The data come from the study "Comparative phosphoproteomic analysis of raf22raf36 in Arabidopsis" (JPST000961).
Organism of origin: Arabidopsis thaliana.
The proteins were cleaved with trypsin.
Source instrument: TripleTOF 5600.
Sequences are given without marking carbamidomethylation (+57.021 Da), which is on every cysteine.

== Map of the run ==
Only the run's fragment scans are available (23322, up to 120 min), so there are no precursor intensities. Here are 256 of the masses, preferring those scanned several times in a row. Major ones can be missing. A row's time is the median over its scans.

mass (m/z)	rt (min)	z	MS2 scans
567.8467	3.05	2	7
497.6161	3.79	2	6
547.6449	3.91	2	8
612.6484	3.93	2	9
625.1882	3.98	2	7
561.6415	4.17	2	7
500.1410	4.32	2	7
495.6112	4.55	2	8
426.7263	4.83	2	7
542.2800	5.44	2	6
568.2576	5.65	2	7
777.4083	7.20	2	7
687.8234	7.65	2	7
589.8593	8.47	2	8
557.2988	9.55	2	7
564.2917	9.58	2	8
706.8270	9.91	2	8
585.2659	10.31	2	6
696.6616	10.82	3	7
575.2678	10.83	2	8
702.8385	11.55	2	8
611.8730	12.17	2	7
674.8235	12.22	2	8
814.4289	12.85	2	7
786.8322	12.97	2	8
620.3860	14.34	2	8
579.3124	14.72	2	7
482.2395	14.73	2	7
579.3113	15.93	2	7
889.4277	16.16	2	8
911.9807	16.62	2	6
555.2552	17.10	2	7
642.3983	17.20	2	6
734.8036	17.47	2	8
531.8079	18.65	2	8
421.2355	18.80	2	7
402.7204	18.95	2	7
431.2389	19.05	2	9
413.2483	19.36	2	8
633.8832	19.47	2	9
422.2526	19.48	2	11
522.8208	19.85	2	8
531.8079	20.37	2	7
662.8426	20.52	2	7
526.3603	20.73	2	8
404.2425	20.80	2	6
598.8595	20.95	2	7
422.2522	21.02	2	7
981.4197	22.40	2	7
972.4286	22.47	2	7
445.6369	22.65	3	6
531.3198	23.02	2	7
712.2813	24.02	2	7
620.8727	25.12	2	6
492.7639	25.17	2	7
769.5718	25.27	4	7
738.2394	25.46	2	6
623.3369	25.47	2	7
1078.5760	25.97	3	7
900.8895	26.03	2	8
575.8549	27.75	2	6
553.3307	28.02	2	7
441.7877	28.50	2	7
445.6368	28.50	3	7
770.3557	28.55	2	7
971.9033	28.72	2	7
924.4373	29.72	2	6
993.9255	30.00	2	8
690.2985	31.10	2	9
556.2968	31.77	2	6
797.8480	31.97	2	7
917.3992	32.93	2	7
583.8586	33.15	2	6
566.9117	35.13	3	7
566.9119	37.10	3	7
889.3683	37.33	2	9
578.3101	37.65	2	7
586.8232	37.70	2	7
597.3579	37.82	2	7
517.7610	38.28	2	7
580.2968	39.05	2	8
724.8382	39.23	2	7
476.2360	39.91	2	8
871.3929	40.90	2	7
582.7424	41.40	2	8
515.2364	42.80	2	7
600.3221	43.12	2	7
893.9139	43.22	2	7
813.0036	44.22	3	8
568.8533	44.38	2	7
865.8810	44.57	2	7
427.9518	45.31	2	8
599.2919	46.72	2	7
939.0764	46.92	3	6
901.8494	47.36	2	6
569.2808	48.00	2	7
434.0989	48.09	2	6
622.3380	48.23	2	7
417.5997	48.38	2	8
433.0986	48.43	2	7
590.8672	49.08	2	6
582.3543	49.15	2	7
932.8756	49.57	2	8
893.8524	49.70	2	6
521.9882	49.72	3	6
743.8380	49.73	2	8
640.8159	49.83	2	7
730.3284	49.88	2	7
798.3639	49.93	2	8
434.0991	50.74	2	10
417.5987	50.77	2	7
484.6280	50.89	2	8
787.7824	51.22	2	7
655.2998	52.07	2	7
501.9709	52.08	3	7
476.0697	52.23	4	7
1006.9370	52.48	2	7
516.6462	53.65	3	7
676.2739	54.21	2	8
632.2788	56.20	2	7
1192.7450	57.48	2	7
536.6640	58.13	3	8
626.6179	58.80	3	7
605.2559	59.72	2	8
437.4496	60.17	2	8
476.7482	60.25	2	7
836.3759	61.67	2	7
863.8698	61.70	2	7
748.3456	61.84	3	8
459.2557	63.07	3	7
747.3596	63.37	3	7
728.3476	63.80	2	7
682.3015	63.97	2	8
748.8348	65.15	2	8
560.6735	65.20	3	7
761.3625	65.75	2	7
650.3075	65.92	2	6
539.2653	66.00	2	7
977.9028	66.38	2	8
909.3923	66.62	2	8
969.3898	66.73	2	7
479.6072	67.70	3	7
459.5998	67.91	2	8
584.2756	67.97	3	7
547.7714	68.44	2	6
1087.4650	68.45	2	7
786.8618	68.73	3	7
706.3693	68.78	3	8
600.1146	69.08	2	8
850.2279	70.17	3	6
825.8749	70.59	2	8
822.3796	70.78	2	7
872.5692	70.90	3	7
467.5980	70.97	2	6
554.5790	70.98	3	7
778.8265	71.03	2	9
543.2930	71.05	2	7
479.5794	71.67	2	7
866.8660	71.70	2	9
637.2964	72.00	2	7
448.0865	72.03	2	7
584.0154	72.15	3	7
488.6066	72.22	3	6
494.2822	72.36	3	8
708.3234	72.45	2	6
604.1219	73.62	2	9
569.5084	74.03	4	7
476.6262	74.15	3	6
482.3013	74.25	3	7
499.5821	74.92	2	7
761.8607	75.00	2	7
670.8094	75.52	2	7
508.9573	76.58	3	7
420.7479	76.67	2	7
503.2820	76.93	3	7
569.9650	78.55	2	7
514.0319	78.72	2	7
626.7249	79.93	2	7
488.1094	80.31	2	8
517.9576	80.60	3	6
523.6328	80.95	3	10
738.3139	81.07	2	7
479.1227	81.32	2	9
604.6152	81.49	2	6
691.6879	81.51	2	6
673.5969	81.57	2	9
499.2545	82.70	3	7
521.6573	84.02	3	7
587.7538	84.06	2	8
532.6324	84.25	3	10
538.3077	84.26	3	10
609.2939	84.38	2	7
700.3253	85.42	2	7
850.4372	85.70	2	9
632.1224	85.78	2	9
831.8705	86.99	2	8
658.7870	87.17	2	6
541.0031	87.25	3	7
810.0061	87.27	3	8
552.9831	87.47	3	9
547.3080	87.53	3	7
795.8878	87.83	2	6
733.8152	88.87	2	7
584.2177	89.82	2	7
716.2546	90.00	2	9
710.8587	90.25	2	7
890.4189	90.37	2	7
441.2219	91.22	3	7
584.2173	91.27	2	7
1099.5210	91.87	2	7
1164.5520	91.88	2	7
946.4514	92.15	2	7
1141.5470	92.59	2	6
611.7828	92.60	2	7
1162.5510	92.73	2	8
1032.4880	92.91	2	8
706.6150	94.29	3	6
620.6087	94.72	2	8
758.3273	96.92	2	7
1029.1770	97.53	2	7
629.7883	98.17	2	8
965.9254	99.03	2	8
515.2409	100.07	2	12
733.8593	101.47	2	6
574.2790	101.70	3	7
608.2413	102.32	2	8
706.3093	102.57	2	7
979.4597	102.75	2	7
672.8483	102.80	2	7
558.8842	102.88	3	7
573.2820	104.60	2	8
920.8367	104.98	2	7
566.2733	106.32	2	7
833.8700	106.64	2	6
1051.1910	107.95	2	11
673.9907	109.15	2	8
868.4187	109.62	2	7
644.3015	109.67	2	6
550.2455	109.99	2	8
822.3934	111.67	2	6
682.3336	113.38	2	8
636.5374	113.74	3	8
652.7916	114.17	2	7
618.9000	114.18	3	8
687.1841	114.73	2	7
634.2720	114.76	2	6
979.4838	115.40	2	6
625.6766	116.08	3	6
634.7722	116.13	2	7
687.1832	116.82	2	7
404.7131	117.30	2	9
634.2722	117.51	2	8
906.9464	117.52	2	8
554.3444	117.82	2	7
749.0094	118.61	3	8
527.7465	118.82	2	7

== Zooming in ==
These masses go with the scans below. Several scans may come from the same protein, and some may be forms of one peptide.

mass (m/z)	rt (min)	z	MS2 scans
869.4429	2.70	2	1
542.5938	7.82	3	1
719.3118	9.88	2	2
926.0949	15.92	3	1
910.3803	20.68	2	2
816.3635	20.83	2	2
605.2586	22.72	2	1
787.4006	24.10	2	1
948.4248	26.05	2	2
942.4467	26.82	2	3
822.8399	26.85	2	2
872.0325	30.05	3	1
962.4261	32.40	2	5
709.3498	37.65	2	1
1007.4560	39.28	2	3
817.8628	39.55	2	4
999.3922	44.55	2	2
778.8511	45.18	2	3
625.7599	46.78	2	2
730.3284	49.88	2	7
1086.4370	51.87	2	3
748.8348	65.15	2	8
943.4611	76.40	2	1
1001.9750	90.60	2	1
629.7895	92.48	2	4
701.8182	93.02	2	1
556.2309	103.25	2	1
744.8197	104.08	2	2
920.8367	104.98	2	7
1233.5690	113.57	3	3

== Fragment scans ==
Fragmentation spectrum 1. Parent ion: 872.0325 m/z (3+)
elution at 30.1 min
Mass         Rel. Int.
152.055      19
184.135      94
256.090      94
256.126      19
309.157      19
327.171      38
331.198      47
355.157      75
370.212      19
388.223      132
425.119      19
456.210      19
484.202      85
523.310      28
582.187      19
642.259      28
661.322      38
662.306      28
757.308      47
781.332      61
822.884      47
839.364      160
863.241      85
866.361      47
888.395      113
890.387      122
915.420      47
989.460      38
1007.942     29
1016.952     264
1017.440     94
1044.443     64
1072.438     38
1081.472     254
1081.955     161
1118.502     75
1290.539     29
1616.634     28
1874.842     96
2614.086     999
Ranking:
1. ADS(+79.97)VEGTVVDRDGDEVNDDSAGPSK (99%)
Protein: Uncharacterized protein (AN1_LOCUS1855, A0A654EBN1)
Explained peaks: precursor+ 2614.09, y20++ 1016.95, y21++ 1081.47, precursor-H3PO4+++ 839.36, y4+ 388.22, y9+ 890.39, y17++ 888.40, y18+ 1874.84, b3-H3PO4+ 256.09, b5-H3PO4+ 484.20, b4-H3PO4+ 355.16, y11+ 1118.50, y15++ 781.33, y3+ 331.20, precursor-NH3+++ 866.36, y7+ 661.32, y10+ 989.46, y20-H2O++ 1007.94, y13+ 1290.54, y4-H2O+ 370.21, b5+ 582.19

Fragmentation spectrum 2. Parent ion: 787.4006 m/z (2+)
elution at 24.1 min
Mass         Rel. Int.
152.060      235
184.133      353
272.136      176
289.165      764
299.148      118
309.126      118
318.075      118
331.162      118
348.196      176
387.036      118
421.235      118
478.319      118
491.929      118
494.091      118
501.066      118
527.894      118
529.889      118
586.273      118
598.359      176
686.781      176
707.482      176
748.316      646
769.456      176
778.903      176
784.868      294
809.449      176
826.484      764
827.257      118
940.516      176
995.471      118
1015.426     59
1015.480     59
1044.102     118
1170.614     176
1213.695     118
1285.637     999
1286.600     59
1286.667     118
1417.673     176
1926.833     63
Ranking:
1. RLASIGLDNTEDNR (90%)
Protein: Fructose-bisphosphate aldolase 3, chloroplastic (FBA3, Q9ZU52)
Explained peaks: b12+ 1285.64, y2+ 289.17, b8+ 826.48, y6+ 748.32, y2-NH3+ 272.14, b6+ 598.36, b8-NH3+ 809.45, b9+ 940.52, b11+ 1170.61, y13+ 1417.67, y9-H2O+ 1015.43, y12-H2O+ 1286.60

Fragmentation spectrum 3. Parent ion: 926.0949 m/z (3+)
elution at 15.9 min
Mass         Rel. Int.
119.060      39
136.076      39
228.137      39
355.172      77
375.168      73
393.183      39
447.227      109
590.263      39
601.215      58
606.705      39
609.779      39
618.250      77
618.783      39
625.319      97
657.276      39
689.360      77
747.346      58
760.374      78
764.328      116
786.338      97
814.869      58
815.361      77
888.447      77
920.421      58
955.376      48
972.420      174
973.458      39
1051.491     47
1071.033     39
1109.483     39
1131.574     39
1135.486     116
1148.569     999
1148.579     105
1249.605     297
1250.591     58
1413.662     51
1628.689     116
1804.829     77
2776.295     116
Ranking:
1. NIM(+15.99)ENPAWYTQYTPYQAEISQGR (99%)
Protein: Glycine dehydrogenase (decarboxylating) 1, mitochondrial (GLDP1, Q94B78) (or a close relative)
Explained peaks: y10+ 1148.57, y11+ 1249.61, b8+ 972.42, b9+ 1135.49, b13+ 1628.69, y4+ 447.23, y11++ 625.32, b7+ 786.34, internal-PAW 355.17, b5+ 618.25, y6+ 689.36, y8+ 888.45, y15+ 1804.83, b3+ 375.17, b5-NH3+ 601.22, internal-PAWYTQ 747.35, precursor-NH3+++ 920.42, b8-NH3+ 955.38, y9+ 1051.49, immonium Y 136.08, b2+ 228.14

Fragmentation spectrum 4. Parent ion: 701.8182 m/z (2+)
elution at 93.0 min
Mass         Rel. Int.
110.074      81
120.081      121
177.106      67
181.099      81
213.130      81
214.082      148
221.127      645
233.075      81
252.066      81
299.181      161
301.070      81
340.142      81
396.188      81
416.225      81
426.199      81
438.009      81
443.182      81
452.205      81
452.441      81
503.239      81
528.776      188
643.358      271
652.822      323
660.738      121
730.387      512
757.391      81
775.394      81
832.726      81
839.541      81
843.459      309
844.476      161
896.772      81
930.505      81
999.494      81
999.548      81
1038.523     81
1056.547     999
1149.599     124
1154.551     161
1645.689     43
Ranking:
1. TFGS(+79.97)SLSLNSGPR (98%)
Protein: leucine--tRNA ligase (AT9943_LOCUS3502, A0A7G2E046)
Explained peaks: y11-H3PO4+ 1056.55, a2+ 221.13, y7+ 730.39, y8+ 843.46, y6+ 643.36, y11-H3PO4++ 528.78, immonium F 120.08, y4+ 416.23, b8-H3PO4+ 775.39, y9+ 930.51

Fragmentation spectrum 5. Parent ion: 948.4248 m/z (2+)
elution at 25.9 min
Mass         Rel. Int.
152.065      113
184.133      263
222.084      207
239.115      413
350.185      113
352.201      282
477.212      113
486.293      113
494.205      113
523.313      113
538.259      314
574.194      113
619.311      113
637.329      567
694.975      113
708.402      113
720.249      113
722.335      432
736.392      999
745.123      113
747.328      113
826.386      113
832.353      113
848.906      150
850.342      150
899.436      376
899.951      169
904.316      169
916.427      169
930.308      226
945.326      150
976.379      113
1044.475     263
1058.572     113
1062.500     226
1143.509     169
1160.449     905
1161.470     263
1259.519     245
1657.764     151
Ranking:
1. THLADVVPSSS(+79.97)PTTM(+15.99)EK (70%)
2. THLADVVPSS(+79.97)SPTTM(+15.99)EK (15%)
3. THLADVVPS(+79.97)SSPTTM(+15.99)EK (10%)
The site of the modification is ambiguous.
Protein: Chromatin structure-remodeling complex protein SYD (SYD, F4IHS2)
Explained peaks under the best match: b7+ 736.39, y10+ 1160.45, b6+ 637.33, y6+ 722.34, b2+ 239.12, precursor-H3PO4++ 899.44, b5+ 538.26, b3+ 352.20, y11+ 1259.52, precursor-CH4SO++ 916.43, y15+ 1657.76, y16-H3PO4++ 848.91, b6-H2O+ 619.31, a7+ 708.40, b16-H3PO4++ 826.39, y8+ 976.38

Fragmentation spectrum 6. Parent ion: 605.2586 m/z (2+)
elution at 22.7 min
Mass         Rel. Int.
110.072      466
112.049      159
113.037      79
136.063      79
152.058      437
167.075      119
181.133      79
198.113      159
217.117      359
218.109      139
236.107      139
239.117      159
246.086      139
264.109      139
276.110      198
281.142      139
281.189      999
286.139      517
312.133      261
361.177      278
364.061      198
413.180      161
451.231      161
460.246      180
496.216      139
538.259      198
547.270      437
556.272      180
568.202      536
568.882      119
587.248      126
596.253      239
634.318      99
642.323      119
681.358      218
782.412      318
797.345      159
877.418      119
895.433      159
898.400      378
Ranking:
1. SSHTTKPSS(+79.97)PT (65%)
2. SSHTTKPS(+79.97)SPT (30%)
The site of the modification is ambiguous.
Protein: Similarity to heat shock protein (Q9FND5)
Explained peaks under the best match: y5+ 568.20, y3-H3PO4+ 286.14, immonium H 110.07, y8+ 898.40, y2+ 217.12, b3+ 312.13, precursor-H2O++ 596.25, precursor-H3PO4++ 556.27, b4+ 413.18, y7+ 797.35, b9-H3PO4+ 895.43, b5-H2O+ 496.22, b6+ 642.32

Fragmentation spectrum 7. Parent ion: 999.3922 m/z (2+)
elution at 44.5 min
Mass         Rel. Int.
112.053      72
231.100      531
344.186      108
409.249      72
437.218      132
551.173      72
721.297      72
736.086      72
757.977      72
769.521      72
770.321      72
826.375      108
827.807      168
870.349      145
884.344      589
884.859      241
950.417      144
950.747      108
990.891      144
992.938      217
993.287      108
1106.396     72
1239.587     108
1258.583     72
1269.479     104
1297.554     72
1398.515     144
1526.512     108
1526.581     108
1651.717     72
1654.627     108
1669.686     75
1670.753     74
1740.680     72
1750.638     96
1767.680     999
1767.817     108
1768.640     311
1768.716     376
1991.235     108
Ranking:
1. IGHESSENGDY(+79.97)EQQIPD (50%)
2. IGHESS(+79.97)ENGDYEQQIPD (5%)
The site of the modification is ambiguous.
Protein: AT-hook motif nuclear-localized protein 14 (AHL14, A1L4X7), if the peptide is right
Explained peaks under the best match: b15+ 1767.68, b15++ 884.34, y2+ 231.10, b14++ 827.81, precursor-H3PO4++ 950.42, precursor-NH3++ 990.89, b12+ 1398.52, b4+ 437.22, b13+ 1526.58, b14+ 1654.63, y3+ 344.19, b15-NH3+ 1750.64

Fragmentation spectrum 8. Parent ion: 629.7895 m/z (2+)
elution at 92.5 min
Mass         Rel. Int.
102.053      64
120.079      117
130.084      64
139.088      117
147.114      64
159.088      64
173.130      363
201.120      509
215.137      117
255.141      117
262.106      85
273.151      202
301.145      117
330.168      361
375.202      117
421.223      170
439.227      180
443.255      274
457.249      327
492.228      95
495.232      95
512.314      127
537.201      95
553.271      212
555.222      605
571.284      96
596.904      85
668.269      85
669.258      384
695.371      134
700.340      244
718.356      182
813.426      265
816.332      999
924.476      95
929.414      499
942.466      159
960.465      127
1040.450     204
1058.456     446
Ranking:
1. SLEIFNPSS(+79.97)GK (85%)
2. SLEIFNPS(+79.97)SGK (15%)
The site of the modification is ambiguous.
Protein: Phototropin-2 (PHOT2, P93025)
Explained peaks under the best match: y7+ 816.33, y5+ 555.22, b2+ 201.12, y8+ 929.41, y9+ 1058.46, y6+ 669.26, a2+ 173.13, b3+ 330.17, y5-H3PO4+ 457.25, b4+ 443.26, y9-H2O+ 1040.45, y3-H3PO4+ 273.15, y7-H3PO4+ 718.36, y9-H3PO4+ 960.47, immonium F 120.08, internal-IFN 375.20, y6-H3PO4+ 571.28, y5-H2O+ 537.20, y1-NH3+ 130.08, y1+ 147.11

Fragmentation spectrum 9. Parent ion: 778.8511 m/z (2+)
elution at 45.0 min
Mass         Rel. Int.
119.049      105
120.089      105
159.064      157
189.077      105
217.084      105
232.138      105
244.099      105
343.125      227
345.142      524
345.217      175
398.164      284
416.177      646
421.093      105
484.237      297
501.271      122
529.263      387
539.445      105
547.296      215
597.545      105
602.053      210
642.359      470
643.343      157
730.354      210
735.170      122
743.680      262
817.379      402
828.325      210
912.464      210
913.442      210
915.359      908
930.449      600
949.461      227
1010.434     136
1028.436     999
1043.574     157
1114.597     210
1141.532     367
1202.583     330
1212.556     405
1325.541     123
Ranking:
1. TDQAILSNS(+79.97)SDLGR (90%)
2. TDQAILSNSS(+79.97)DLGR (5%)
The site of the modification is ambiguous.
Protein: Probable protein phosphatase 2C 9 (At1g22280, Q9LME4)
Explained peaks under the best match: y9+ 1028.44, y8+ 915.36, b4+ 416.18, y9-H3PO4+ 930.45, b3+ 345.14, b6+ 642.36, y11+ 1212.56, y8-H3PO4+ 817.38, b5+ 529.26, y10+ 1141.53, b4-H2O+ 398.16, y7-H3PO4+ 730.35, y7+ 828.33, y11-H3PO4+ 1114.60, b9+ 1010.43, b12+ 1325.54, a5+ 501.27, b2+ 217.08, y2+ 232.14

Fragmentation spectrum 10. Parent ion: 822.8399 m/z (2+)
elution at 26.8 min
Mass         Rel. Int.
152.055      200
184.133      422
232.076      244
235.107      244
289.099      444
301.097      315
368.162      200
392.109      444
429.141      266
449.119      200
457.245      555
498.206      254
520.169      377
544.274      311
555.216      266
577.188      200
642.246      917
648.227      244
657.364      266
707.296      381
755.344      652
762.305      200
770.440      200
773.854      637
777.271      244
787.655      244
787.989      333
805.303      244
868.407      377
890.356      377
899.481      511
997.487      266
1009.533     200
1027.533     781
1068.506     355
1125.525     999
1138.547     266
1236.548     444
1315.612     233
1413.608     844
Ranking:
1. ACCQGAEILSGSPS(+79.97)K (80%)
2. ACCQGAEILSGS(+79.97)PSK (15%)
The site of the modification is ambiguous.
Protein: Glutathione gamma-glutamylcysteinyltransferase 1 (PCS1, Q9S7Z3)
Explained peaks under the best match: y11+ 1125.53, y6+ 642.25, y13+ 1413.61, y11-H3PO4+ 1027.53, y7+ 755.34, precursor-H3PO4++ 773.85, y5-H3PO4+ 457.25, y9-H3PO4+ 899.48, internal-CQ 289.10, b3+ 392.11, y12-NH3+ 1236.55, b4+ 520.17, b8+ 890.36, y10+ 1068.51, y6-H3PO4+ 544.27, y5+ 555.22, y7-H3PO4+ 657.36, y4+ 498.21, b2+ 232.08, b6+ 648.23, b7+ 777.27, b5+ 577.19, y8-H3PO4+ 770.44

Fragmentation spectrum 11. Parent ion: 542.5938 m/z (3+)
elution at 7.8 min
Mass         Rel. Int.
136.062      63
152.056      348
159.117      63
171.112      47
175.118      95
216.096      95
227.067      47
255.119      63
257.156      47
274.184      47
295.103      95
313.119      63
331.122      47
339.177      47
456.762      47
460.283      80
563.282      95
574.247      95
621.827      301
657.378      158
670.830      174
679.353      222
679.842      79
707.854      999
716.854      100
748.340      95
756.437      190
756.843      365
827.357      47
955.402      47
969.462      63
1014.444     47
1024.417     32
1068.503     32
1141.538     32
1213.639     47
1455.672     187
Ranking:
1. LGDSQDRVS(+79.97)QSVVR (90%)
2. LGDSQDRVSQS(+79.97)VVR (5%)
The site of the modification is ambiguous.
Protein: Uncharacterized protein (AN1_LOCUS1855, A0A654EBN1)
Explained peaks under the best match: y13-H3PO4++ 707.85, y13++ 756.84, y11-H3PO4++ 621.83, y12-H3PO4++ 679.35, y7-H3PO4+ 756.44, y12+ 1455.67, y11++ 670.83, y6-H3PO4+ 657.38, y1+ 175.12, internal-SQ 216.10, y9++ 563.28, y13-NH3++ 748.34, y4+ 460.28, b2+ 171.11, y2-NH3+ 257.16, y2+ 274.18, internal-DSQ 331.12, b10-H3PO4+ 1068.50

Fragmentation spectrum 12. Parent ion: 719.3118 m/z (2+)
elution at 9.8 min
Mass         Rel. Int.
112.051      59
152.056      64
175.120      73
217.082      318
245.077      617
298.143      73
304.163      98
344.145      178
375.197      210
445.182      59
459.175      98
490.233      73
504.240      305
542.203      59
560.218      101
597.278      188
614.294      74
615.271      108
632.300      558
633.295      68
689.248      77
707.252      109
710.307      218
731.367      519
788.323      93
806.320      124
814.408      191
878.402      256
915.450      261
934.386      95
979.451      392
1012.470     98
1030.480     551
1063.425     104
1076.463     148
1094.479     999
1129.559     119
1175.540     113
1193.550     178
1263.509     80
Ranking:
1. DEVDTM(+15.99)VQEAER (99%)
Protein: Heat shock 70 kDa protein 7, chloroplastic (HSP70-7, Q9LTX9)
Explained peaks: y9+ 1094.48, b2+ 245.08, y5+ 632.30, y9-CH4SO+ 1030.48, y6+ 731.37, y8+ 979.45, a2+ 217.08, y4+ 504.24, y8-CH4SO+ 915.45, y7+ 878.40, precursor-H2O++ 710.31, y3+ 375.20, y7-CH4SO+ 814.41, y10++ 597.28, b3+ 344.15, y10+ 1193.55, y9-H2O+ 1076.46, b7+ 806.32, y10-H2O+ 1175.54, b6+ 707.25, y5-NH3+ 615.27, b9+ 1063.43, b5+ 560.22, y2+ 304.16, b4+ 459.18, b8+ 934.39, b7-H2O+ 788.32, b11+ 1263.51, b6-H2O+ 689.25, y5-H2O+ 614.29, y1+ 175.12, y8++ 490.23, b5-H2O+ 542.20

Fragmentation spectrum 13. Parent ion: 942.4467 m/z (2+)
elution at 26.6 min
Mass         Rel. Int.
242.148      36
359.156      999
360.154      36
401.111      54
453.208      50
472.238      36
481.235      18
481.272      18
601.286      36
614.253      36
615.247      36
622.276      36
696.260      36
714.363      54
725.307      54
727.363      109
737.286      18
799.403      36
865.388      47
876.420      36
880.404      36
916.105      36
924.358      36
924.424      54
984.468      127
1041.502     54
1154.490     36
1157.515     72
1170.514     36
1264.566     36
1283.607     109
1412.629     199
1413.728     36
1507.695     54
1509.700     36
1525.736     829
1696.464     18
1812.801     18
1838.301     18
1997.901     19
Ranking:
1. DLQQEIQEGEIEIPEN (90%)
Protein: Large ribosomal subunit protein uL11y (RPL12B, Q9LFH5)
Explained peaks: y3+ 359.16, b13+ 1525.74, b12+ 1412.63, b8+ 984.47, b6+ 727.36, b11+ 1283.61, y10+ 1157.52, y6+ 714.36, b9+ 1041.50, internal-LQ 242.15, y4+ 472.24, y5+ 601.29, b10+ 1170.51, y13-H2O+ 1509.70

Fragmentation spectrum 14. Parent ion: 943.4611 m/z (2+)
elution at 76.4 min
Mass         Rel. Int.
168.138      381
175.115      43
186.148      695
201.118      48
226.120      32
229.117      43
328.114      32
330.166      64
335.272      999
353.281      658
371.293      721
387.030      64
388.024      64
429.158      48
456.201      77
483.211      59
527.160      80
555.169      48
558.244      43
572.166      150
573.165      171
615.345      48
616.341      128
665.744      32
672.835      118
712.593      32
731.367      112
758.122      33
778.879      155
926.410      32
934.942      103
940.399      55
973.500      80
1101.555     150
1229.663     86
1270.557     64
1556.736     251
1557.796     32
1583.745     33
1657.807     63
Ranking:
1. DITPDDKQELDEALQR (99%)
Protein: Phosphoenolpyruvate carboxylase 2 (PPC2, Q5GM68) (or a close relative)
Explained peaks: y13+ 1556.74, y13++ 778.88, y9+ 1101.56, y5+ 616.34, y11++ 672.84, y6+ 731.37, precursor-NH3++ 934.94, y10+ 1229.66, y8+ 973.50, b3+ 330.17, y14+ 1657.81, b2+ 229.12, b14+ 1583.75, internal-PDD 328.11

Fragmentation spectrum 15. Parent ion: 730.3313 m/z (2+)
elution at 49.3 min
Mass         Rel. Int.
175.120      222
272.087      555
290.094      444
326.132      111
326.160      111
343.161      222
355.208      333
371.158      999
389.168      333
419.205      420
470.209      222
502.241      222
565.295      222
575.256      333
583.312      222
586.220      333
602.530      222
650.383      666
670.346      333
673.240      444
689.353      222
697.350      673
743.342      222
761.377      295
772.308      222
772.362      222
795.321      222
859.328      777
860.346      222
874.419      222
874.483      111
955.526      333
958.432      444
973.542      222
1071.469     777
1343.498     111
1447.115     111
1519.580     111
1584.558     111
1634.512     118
Ranking:
1. DSSVLVSVSS(+79.97)PM(+15.99)R (85%)
2. DSSVLVSVS(+79.97)SPM(+15.99)R (10%)
The site of the modification is ambiguous.
Protein: DUF7081 domain-containing protein (At3g22520, A0A5S9XF08)
Explained peaks under the best match: b4-H2O+ 371.16, y7+ 859.33, y9+ 1071.47, b3-H2O+ 272.09, b3+ 290.09, y5+ 673.24, y3+ 419.21, y3-CH4SO+ 355.21, b4+ 389.17, y5-H3PO4+ 575.26, b7-H2O+ 670.35, y1+ 175.12, b5+ 502.24, b6-H2O+ 583.31, y6+ 772.31

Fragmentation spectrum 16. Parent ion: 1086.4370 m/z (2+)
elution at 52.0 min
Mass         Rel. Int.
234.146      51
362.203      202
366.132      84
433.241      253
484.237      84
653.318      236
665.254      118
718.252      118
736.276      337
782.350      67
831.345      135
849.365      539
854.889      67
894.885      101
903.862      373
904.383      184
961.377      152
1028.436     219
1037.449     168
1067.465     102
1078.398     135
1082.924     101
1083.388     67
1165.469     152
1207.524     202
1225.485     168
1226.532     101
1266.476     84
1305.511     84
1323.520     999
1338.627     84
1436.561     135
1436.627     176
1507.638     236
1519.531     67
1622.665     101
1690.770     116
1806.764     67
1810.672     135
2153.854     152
Ranking:
1. SYDPSDAIGTSS(+79.97)EEGYAGASK (70%)
2. SYDPSDAIGTS(+79.97)SEEGYAGASK (25%)
The site of the modification is ambiguous.
Protein: CLIP-associated protein (CLASP, Q8RWY6)
Explained peaks under the best match: y13+ 1323.52, b8+ 849.37, y18++ 903.86, b7+ 736.28, y5+ 433.24, y7+ 653.32, y15+ 1507.64, y4+ 362.20, precursor-H3PO4++ 1037.45, y19++ 961.38, b8-H2O+ 831.35, y10+ 1078.40, b17+ 1810.67, b6+ 665.25, y11-H3PO4+ 1067.47, y18-H2O++ 894.89, y16+ 1622.67, b3+ 366.13, y12+ 1266.48, y13-H2O+ 1305.51, y14-H3PO4+ 1338.63, y18-H3PO4++ 854.89, b14+ 1519.53, y18+ 1806.76, y2+ 234.15

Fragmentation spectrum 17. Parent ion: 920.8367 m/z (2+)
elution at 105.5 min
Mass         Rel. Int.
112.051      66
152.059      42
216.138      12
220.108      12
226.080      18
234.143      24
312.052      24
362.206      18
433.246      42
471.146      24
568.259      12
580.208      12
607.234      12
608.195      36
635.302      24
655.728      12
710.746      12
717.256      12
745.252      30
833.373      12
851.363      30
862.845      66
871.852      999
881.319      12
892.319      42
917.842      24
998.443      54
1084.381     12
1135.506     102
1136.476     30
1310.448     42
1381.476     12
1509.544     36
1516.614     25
Ranking:
1. (+42.01)-S(+79.97)DDEHHFESSDAGASK (99%)
Protein: Eukaryotic translation initiation factor 5A-3 (ELF5A-3, Q9C505)
Explained peaks: precursor-H3PO4++ 871.85, y11+ 1135.51, y10+ 998.44, y5+ 433.25, b7-H3PO4+ 892.32, b11-H3PO4+ 1310.45, b5-H3PO4+ 608.20, b14-H3PO4+ 1509.54, b6-H3PO4+ 745.25, y9+ 851.36, y14+ 1516.61, y2+ 234.14, y7+ 635.30, y4+ 362.21, y2-H2O+ 216.14, y11++ 568.26, b11-H3PO4++ 655.73, y9-H2O+ 833.37, b12-H3PO4+ 1381.48

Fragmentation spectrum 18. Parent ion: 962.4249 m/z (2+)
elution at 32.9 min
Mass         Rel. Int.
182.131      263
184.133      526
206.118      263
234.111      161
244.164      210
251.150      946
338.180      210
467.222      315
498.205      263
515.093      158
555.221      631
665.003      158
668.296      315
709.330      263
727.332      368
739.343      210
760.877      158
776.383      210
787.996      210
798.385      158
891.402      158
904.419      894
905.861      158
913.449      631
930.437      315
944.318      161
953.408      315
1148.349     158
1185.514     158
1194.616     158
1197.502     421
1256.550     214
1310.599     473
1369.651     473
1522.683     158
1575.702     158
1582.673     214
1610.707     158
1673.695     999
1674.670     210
Ranking:
1. LHSEM(+15.99)IAEEEAIGSS(+79.97)PK (75%)
2. LHSEM(+15.99)IAEEEAIGS(+79.97)SPK (25%)
The site of the modification is ambiguous.
Protein: SH3 domain-containing protein 1 (SH3P1, Q9C865)
Explained peaks under the best match: y15+ 1673.70, b2+ 251.15, y5+ 555.22, precursor-H3PO4++ 913.45, y12+ 1310.60, b12+ 1369.65, y11+ 1197.50, b6+ 727.33, b4+ 467.22, y6+ 668.30, precursor-H2O++ 953.41, y4+ 498.21, b6-H2O+ 709.33, b11+ 1256.55, y2+ 244.16, b3+ 338.18, y7+ 739.34, b7+ 798.39, b10+ 1185.51, y15-H3PO4+ 1575.70

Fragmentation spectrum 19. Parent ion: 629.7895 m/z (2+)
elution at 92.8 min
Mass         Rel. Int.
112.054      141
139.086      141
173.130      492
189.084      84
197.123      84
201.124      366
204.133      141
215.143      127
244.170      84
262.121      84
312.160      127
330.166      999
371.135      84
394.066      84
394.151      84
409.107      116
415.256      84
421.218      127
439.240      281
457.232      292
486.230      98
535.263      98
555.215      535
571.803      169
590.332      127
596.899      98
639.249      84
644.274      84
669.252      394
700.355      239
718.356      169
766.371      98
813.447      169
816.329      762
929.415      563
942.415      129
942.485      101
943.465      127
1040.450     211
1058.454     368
Same precursor as scan 8 and at about the same time. Recurring here: that scan's b2+, b3+, y5+, y6+, y7+, y8+ and y9+.
Ranking:
1. SLEIFNPSS(+79.97)GK (90%)
2. SLEIFNPS(+79.97)SGK (5%)
The site of the modification is ambiguous.
Protein: Phototropin-2 (PHOT2, P93025)
Explained peaks under the best match: b3+ 330.17, y7+ 816.33, y8+ 929.42, y5+ 555.22, a2+ 173.13, y6+ 669.25, y9+ 1058.45, b2+ 201.12, y5-H3PO4+ 457.23, y9-H2O+ 1040.45, y7-H3PO4+ 718.36, y2+ 204.13, b3-H2O+ 312.16, y3+ 371.14

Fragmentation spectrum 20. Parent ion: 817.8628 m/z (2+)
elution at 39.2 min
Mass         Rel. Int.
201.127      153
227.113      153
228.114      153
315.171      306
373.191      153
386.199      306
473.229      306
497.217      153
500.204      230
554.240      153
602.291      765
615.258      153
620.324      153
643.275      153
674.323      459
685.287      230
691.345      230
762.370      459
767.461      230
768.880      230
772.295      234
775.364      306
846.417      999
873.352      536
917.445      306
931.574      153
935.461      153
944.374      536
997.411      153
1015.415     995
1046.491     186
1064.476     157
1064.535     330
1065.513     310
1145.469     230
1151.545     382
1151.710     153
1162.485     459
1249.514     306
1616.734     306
Ranking:
1. SLNASFAATSANSAS(+79.97)R (55%)
2. SLNASFAATSANS(+79.97)ASR (40%)
The site of the modification is ambiguous.
Protein: SEC1 family transport protein SLY1 (SLY1, Q9SL48)
Explained peaks under the best match: y9-H3PO4+ 846.42, y10+ 1015.42, b6-H2O+ 602.29, y8+ 873.35, y9+ 944.37, b7-NH3+ 674.32, b8+ 762.37, y11+ 1162.49, y12-H3PO4+ 1151.55, y12+ 1249.51, b3+ 315.17, b4+ 386.20, b5+ 473.23, y8-H3PO4+ 775.36, y10-H3PO4+ 917.45, y7+ 772.30, b7+ 691.35, precursor-H3PO4++ 768.88, y11-NH3+ 1145.47, b2+ 201.13, y10-H2O+ 997.41

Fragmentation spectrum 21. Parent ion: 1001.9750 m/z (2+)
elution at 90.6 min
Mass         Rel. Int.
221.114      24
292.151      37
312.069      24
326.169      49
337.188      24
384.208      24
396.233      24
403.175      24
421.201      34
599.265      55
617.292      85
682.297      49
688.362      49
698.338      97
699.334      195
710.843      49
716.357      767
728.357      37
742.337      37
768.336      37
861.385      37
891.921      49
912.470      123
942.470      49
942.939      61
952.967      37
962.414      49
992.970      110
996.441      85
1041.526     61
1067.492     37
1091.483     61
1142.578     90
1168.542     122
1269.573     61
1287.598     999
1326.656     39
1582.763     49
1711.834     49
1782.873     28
Ranking:
1. NTSSLNVPVETDPEVEATT (90%)
Protein: hypothetical protein (AT9943_LOCUS19327, A0A7G2FF25)
Explained peaks: y12+ 1287.60, b7+ 716.36, b7-NH3+ 699.33, b9+ 912.47, precursor-H2O++ 992.97, b7-H2O+ 698.34, b11+ 1142.58, b6+ 617.29, y12-H2O+ 1269.57, b10+ 1041.53, y10+ 1091.48, b15+ 1582.76, a7+ 688.36, y9+ 962.41, b16+ 1711.83, y3+ 292.15, y7-H2O+ 728.36, y8+ 861.39, y4+ 421.20, b17+ 1782.87, y2+ 221.11, y4-H2O+ 403.18

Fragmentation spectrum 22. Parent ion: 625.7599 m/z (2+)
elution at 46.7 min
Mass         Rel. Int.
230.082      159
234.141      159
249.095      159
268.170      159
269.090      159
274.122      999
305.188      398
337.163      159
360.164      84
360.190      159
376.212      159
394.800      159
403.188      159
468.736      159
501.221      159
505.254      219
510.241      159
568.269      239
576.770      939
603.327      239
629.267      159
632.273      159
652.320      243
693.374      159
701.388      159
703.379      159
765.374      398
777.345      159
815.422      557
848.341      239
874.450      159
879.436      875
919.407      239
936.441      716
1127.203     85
Ranking:
1. S(+79.97)FGNLM(+15.99)EAASK (99%)
Protein: Protein OXIDATIVE STRESS 3 LIKE 6 (O3L6, Q945P6)
Explained peaks: b3-H3PO4+ 274.12, precursor-H3PO4++ 576.77, y8+ 879.44, y9+ 936.44, y8-CH4SO+ 815.42, y3+ 305.19, y7+ 765.37, b8-H3PO4+ 848.34, b9-H3PO4+ 919.41, y5+ 505.25, y2+ 234.14, y4+ 376.21

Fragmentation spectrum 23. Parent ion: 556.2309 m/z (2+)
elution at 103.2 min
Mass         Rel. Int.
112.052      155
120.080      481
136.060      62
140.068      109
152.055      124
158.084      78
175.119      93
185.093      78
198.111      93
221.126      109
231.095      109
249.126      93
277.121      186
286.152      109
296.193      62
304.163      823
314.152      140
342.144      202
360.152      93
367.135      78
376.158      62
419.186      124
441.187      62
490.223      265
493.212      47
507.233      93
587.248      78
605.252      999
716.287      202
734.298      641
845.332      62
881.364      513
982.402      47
Ranking:
1. ETFEDADER (99%)
Protein: Chaperonin 60 subunit alpha 1, chloroplastic (CPN60A1, P21238)
Explained peaks: y5+ 605.25, y2+ 304.16, y6+ 734.30, y7+ 881.36, immonium F 120.08, y4+ 490.22, y6-H2O+ 716.29, y3+ 419.19, b2+ 231.10, y2-H2O+ 286.15, y1+ 175.12, b3-H2O+ 360.15, y5-H2O+ 587.25, y7++ 441.19, y8+ 982.40

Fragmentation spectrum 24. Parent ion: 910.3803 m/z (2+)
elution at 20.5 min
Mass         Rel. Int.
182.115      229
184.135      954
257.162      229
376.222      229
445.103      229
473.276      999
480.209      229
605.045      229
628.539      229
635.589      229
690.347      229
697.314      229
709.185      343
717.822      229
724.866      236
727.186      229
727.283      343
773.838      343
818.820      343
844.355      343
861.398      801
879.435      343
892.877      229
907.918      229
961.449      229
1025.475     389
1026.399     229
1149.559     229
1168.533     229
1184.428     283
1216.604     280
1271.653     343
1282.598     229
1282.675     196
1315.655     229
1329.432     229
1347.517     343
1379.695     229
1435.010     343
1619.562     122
Ranking:
1. SGES(+79.97)PSGLM(+15.99)NQYPTQK (90%)
2. S(+79.97)GESPSGLM(+15.99)NQYPTQK (5%)
The site of the modification is ambiguous.
Protein: Autophagy-related protein 13a (ATG13A, Q9SCK0)
Explained peaks under the best match: y4+ 473.28, precursor-H3PO4++ 861.40, y8+ 1025.48, y13++ 773.84, b9-H3PO4+ 844.36, b12+ 1347.52, b11+ 1184.43, y2-H2O+ 257.16, y3+ 376.22, y12++ 690.35, b8-H3PO4+ 697.31, y11+ 1282.60, y12+ 1379.70

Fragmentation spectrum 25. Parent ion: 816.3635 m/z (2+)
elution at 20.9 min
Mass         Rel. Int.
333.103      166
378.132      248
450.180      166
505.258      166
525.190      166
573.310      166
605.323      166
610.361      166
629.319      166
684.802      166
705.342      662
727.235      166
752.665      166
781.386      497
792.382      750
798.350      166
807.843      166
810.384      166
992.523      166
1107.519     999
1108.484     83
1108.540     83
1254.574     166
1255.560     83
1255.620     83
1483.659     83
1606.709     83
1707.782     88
Ranking:
1. DDFFDSLSSNTIDR (90%)
Protein: Protein decapping 5 (DCP5, Q9C658)
Explained peaks: y10+ 1107.52, y7+ 792.38, y6+ 705.34, b3+ 378.13, b4+ 525.19, b6+ 727.24, precursor-NH3++ 807.84, y11+ 1254.57

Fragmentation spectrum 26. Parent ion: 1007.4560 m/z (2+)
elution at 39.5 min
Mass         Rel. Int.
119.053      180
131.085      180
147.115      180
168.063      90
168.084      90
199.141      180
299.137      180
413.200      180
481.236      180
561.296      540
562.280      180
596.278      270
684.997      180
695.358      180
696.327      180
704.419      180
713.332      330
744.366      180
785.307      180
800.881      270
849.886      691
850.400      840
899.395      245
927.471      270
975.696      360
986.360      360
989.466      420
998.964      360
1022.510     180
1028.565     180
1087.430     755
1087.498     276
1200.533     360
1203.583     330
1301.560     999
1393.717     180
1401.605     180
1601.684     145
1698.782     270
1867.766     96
Ranking:
1. TDVPSNVTLTSNGS(+79.97)PSETK (85%)
Protein: Serine aminopeptidase S33 domain-containing protein (At3g23540, A0A5S9XFC1)
Explained peaks: y12+ 1301.56, y10+ 1087.43, y16++ 849.89, y5+ 561.30, y10-H3PO4+ 989.47, y11+ 1200.53, y12-H3PO4+ 1203.58, b6-H2O+ 596.28, y16-H3PO4++ 800.88, b9+ 927.47, y16+ 1698.78, y1+ 147.12, internal-PSN 299.14, b4+ 413.20, b7-NH3+ 696.33, y7+ 785.31, y15+ 1601.68, b18+ 1867.77

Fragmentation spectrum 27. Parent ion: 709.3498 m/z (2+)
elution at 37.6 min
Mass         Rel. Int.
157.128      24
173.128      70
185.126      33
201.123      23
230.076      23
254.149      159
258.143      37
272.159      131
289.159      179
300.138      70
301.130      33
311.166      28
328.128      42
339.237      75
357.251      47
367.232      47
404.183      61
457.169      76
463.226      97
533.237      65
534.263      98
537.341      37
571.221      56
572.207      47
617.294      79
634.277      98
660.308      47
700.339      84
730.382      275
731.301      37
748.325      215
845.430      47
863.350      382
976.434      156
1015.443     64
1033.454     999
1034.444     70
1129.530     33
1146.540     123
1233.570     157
Against scan 2, the neutral mass is about 156.10 Da lighter. The peaks in common include that scan's y2+ and y6+. Moved by the same mass: scan 2's b12+ to 1129.53 (b11+ here).
Ranking:
1. LASIGLDNTEDNR (99%)
Protein: Fructose-bisphosphate aldolase 3, chloroplastic (FBA3, Q9ZU52)
Explained peaks: y9+ 1033.45, y7+ 863.35, y6+ 748.33, y2+ 289.16, b3-H2O+ 254.15, y11+ 1233.57, y8+ 976.43, b3+ 272.16, y10+ 1146.54, y5+ 634.28, precursor-H2O++ 700.34, y11++ 617.29, internal-SI-CO 173.13, y4+ 533.24, y9-H2O+ 1015.44, y3+ 404.18, b4-H2O+ 367.23, internal-SIG 258.14, b6-H2O+ 537.34, y6-NH3+ 731.30, b11+ 1129.53, b2+ 185.13, internal-SI 201.12, internal-DN 230.08

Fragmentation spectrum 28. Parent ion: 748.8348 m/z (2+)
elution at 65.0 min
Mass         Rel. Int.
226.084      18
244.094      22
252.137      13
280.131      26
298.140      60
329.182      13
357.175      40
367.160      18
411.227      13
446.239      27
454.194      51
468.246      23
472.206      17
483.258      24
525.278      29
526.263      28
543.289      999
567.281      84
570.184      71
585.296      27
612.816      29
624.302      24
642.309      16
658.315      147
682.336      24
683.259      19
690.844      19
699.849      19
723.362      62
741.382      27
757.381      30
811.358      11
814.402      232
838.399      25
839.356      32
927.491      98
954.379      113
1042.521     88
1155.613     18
Ranking:
1. SSS(+79.97)LDLGVDPPSSR (70%)
2. S(+79.97)SSLDLGVDPPSSR (15%)
3. SS(+79.97)SLDLGVDPPSSR (10%)
The site of the modification is ambiguous.
Protein: CLIP-associated protein (CLASP, Q8RWY6)
Explained peaks under the best match: y5+ 543.29, y8+ 814.40, y6+ 658.32, b9+ 954.38, y9+ 927.49, y10+ 1042.52, b5+ 570.18, b4-H3PO4+ 357.18, b8+ 839.36, y7+ 757.38, y5-H2O+ 525.28, y12-H3PO4++ 612.82, y5-NH3+ 526.26, y4+ 446.24, b8-H3PO4+ 741.38, b6-H3PO4+ 585.30, b3-H3PO4+ 244.09, b6+ 683.26, precursor-H3PO4++ 699.85, y11+ 1155.61, b5-H3PO4+ 472.21, b7-H3PO4+ 642.31, a8+ 811.36

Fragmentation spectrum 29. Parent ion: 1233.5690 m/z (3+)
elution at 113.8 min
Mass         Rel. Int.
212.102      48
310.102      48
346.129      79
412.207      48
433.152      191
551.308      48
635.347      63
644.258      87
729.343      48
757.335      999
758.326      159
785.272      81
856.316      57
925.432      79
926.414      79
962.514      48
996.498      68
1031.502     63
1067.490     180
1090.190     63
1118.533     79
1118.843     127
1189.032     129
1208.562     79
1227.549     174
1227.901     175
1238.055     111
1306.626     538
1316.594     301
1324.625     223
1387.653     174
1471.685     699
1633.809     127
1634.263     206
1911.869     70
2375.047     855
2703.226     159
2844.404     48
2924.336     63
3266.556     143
Ranking:
1. (+42.01)-SSESPNLPAAAGTVPDNHPPPPPVVTAAEAGSDDS(+79.97)PK (75%)
2. (+42.01)-SSESPNLPAAAGTVPDNHPPPPPVVTAAEAGS(+79.97)DDSPK (10%)
The site of the modification is ambiguous.
Protein: Phosphatidylinositol 3,4,5-trisphosphate 3-phosphatase and protein-tyrosine-phosphatase PTEN2A (PTEN2A, Q9LT75)
Explained peaks under the best match: b7+ 757.34, y23+ 2375.05, y30++ 1471.69, b14-H2O+ 1306.63, y26++ 1316.59, b14+ 1324.63, b4+ 433.15, b11+ 1067.49, precursor-NH3+++ 1227.90, precursor-H2O+++ 1227.55, y28++ 1387.65, y8-H3PO4+ 758.33, y27+ 2703.23, y33+ 3266.56, b6+ 644.26, y7+ 785.27, b3+ 346.13, b9+ 925.43, y34+++ 1118.53, b13-NH3+ 1208.56, y19+ 1911.87, y30-H2O+ 2924.34, y8+ 856.32, y30-H3PO4+ 2844.40, internal-PN 212.10, a7+ 729.34

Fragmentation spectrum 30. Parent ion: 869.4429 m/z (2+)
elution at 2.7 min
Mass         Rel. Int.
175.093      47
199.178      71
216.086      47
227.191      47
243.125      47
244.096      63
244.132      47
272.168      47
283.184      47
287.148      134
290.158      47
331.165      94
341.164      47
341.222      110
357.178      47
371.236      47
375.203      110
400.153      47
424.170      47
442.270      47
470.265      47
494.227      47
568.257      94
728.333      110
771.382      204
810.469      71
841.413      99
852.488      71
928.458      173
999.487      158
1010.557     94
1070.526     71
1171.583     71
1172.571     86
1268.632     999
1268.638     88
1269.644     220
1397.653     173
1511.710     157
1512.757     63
Ranking:
1. IINEPTAASLAYGFDR (99%)
Protein: Heat shock 70 kDa protein 6, chloroplastic (HSP70-6, Q9STW6)
Explained peaks: y12+ 1268.63, y12+ isotope 1269.64, y8+ 928.46, y13+ 1397.65, y9+ 999.49, y14+ 1511.71, b3+ 341.22, y6+ 728.33, y7+ 841.41, b10+ 1010.56, a2+ 199.18, y10+ 1070.53, y11+ 1171.58, internal-INE 357.18, b4+ 470.27, y4+ 494.23

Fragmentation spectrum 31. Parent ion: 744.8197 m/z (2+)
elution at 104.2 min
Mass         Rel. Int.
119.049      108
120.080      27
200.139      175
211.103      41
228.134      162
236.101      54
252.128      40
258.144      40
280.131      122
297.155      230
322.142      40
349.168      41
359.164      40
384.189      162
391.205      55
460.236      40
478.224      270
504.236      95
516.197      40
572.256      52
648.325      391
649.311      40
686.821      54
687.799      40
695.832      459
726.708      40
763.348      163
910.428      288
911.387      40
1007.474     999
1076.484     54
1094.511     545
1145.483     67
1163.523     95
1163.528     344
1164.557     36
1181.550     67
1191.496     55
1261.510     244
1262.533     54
Ranking:
1. NLS(+79.97)SPFDGISSER (85%)
2. NLSS(+79.97)PFDGISSER (15%)
The site of the modification is ambiguous.
Protein: GTD-binding domain-containing protein (MYOB12, F4KDE6)
Explained peaks under the best match: y9+ 1007.47, y10+ 1094.51, precursor-H3PO4++ 695.83, y6+ 648.33, y11-H3PO4+ 1163.53, y8+ 910.43, y4+ 478.22, y11+ 1261.51, b3-H3PO4+ 297.16, a2+ 200.14, y7+ 763.35, b2+ 228.13, b4-H3PO4+ 384.19, y9++ 504.24, y10-H2O+ 1076.48, internal-GIS 258.14, y12++ 687.80, immonium F 120.08

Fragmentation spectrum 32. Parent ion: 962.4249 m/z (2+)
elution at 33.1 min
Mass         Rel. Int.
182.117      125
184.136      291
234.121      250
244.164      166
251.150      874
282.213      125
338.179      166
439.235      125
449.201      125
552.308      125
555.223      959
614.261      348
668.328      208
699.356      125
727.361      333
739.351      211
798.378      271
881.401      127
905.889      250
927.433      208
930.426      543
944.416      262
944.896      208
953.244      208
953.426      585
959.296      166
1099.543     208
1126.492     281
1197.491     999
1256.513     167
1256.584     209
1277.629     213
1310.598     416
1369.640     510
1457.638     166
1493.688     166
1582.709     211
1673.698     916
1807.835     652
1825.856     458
Ranking:
1. LHSEM(+15.99)IAEEEAIGSS(+79.97)PK (85%)
2. LHSEM(+15.99)IAEEEAIGS(+79.97)SPK (15%)
The site of the modification is ambiguous.
Protein: SH3 domain-containing protein 1 (SH3P1, Q9C865)
Explained peaks under the best match: y11+ 1197.49, y5+ 555.22, y15+ 1673.70, b2+ 251.15, precursor-H2O++ 953.43, precursor-CH4SO++ 930.43, b12+ 1369.64, y12+ 1310.60, b5+ 614.26, b7+ 798.38, y16++ 905.89, y7+ 739.35, b15-H3PO4+ 1582.71, b8+ 927.43, y11-H3PO4+ 1099.54, y2+ 244.16, b3+ 338.18, y13+ 1457.64

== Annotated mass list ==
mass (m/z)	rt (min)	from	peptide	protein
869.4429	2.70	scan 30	IINEPTAASLAYGFDR	HSP70-6
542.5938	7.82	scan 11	LGDSQDRVS(+79.97)QSVVR (site uncertain)	Uncharacterized protein (A0A654EBN1)
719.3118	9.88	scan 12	DEVDTM(+15.99)VQEAER	HSP70-7
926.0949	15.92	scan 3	NIM(+15.99)ENPAWYTQYTPYQAEISQGR	GLDP1 (or a close relative)
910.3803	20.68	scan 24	SGES(+79.97)PSGLM(+15.99)NQYPTQK (site uncertain)	ATG13A
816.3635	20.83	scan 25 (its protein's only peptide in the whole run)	DDFFDSLSSNTIDR	DCP5 (rests on one peptide)
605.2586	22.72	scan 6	SSHTTKPSS(+79.97)PT (site uncertain)	Similarity to heat shock protein (Q9FND5)
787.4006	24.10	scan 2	RLASIGLDNTEDNR	FBA3
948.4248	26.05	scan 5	THLADVVPSSS(+79.97)PTTM(+15.99)EK (site uncertain)	SYD
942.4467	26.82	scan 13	DLQQEIQEGEIEIPEN	RPL12B
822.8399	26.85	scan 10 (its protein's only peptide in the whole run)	ACCQGAEILSGSPS(+79.97)K (site uncertain)	PCS1 (rests on one peptide)
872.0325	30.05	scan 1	ADS(+79.97)VEGTVVDRDGDEVNDDSAGPSK	Uncharacterized protein (A0A654EBN1)
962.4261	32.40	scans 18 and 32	LHSEM(+15.99)IAEEEAIGSS(+79.97)PK (site uncertain)	SH3P1
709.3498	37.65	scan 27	LASIGLDNTEDNR	FBA3
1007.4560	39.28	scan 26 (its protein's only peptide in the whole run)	TDVPSNVTLTSNGS(+79.97)PSETK	Serine aminopeptidase S33 domain-containing protein (A0A5S9XFC1) (rests on one peptide)
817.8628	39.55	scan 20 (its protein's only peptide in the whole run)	SLNASFAATSANSAS(+79.97)R (site uncertain)	SLY1 (rests on one peptide)
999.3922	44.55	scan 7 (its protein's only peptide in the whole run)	IGHESSENGDY(+79.97)EQQIPD (only a guess)	AHL14, if the peptide is right (rests on one peptide)
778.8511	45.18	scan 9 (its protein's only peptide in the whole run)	TDQAILSNS(+79.97)SDLGR (site uncertain)	At1g22280 (rests on one peptide)
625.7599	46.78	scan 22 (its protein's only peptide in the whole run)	S(+79.97)FGNLM(+15.99)EAASK	O3L6 (rests on one peptide)
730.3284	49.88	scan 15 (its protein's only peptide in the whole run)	DSSVLVSVSS(+79.97)PM(+15.99)R (site uncertain)	DUF7081 domain-containing protein (A0A5S9XF08) (rests on one peptide)
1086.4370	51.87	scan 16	SYDPSDAIGTSS(+79.97)EEGYAGASK (site uncertain)	CLASP
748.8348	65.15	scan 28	SSS(+79.97)LDLGVDPPSSR (site uncertain)	CLASP
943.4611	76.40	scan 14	DITPDDKQELDEALQR	PPC2 (or a close relative)
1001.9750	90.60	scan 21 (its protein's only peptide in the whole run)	NTSSLNVPVETDPEVEATT	hypothetical protein (A0A7G2FF25) (rests on one peptide)
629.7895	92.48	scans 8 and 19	SLEIFNPSS(+79.97)GK (site uncertain)	PHOT2
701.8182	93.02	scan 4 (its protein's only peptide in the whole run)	TFGS(+79.97)SLSLNSGPR	leucine--tRNA ligase (A0A7G2E046) (rests on one peptide)
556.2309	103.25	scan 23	ETFEDADER	CPN60A1
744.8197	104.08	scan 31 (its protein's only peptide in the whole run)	NLS(+79.97)SPFDGISSER (site uncertain)	MYOB12 (rests on one peptide)
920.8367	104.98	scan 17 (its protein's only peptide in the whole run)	(+42.01)-S(+79.97)DDEHHFESSDAGASK	ELF5A-3 (rests on one peptide)
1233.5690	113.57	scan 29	(+42.01)-SSESPNLPAAAGTVPDNHPPPPPVVTAAEAGSDDS(+79.97)PK (site uncertain)	PTEN2A

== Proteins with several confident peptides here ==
- Scans 1 and 11: 2 peptides of Uncharacterized protein (AN1_LOCUS1855, A0A654EBN1). These scans cover residues 503-527 and 759-772 of its 958 residues.
- Scans 2 and 27: 2 peptides of Fructose-bisphosphate aldolase 3, chloroplastic (FBA3, Q9ZU52). These scans cover residues 75-88 of its 391 residues.
- Scans 16 and 28: 2 peptides of CLIP-associated protein (CLASP, Q8RWY6). These scans cover residues 611-624 and 1040-1060 of its 1439 residues.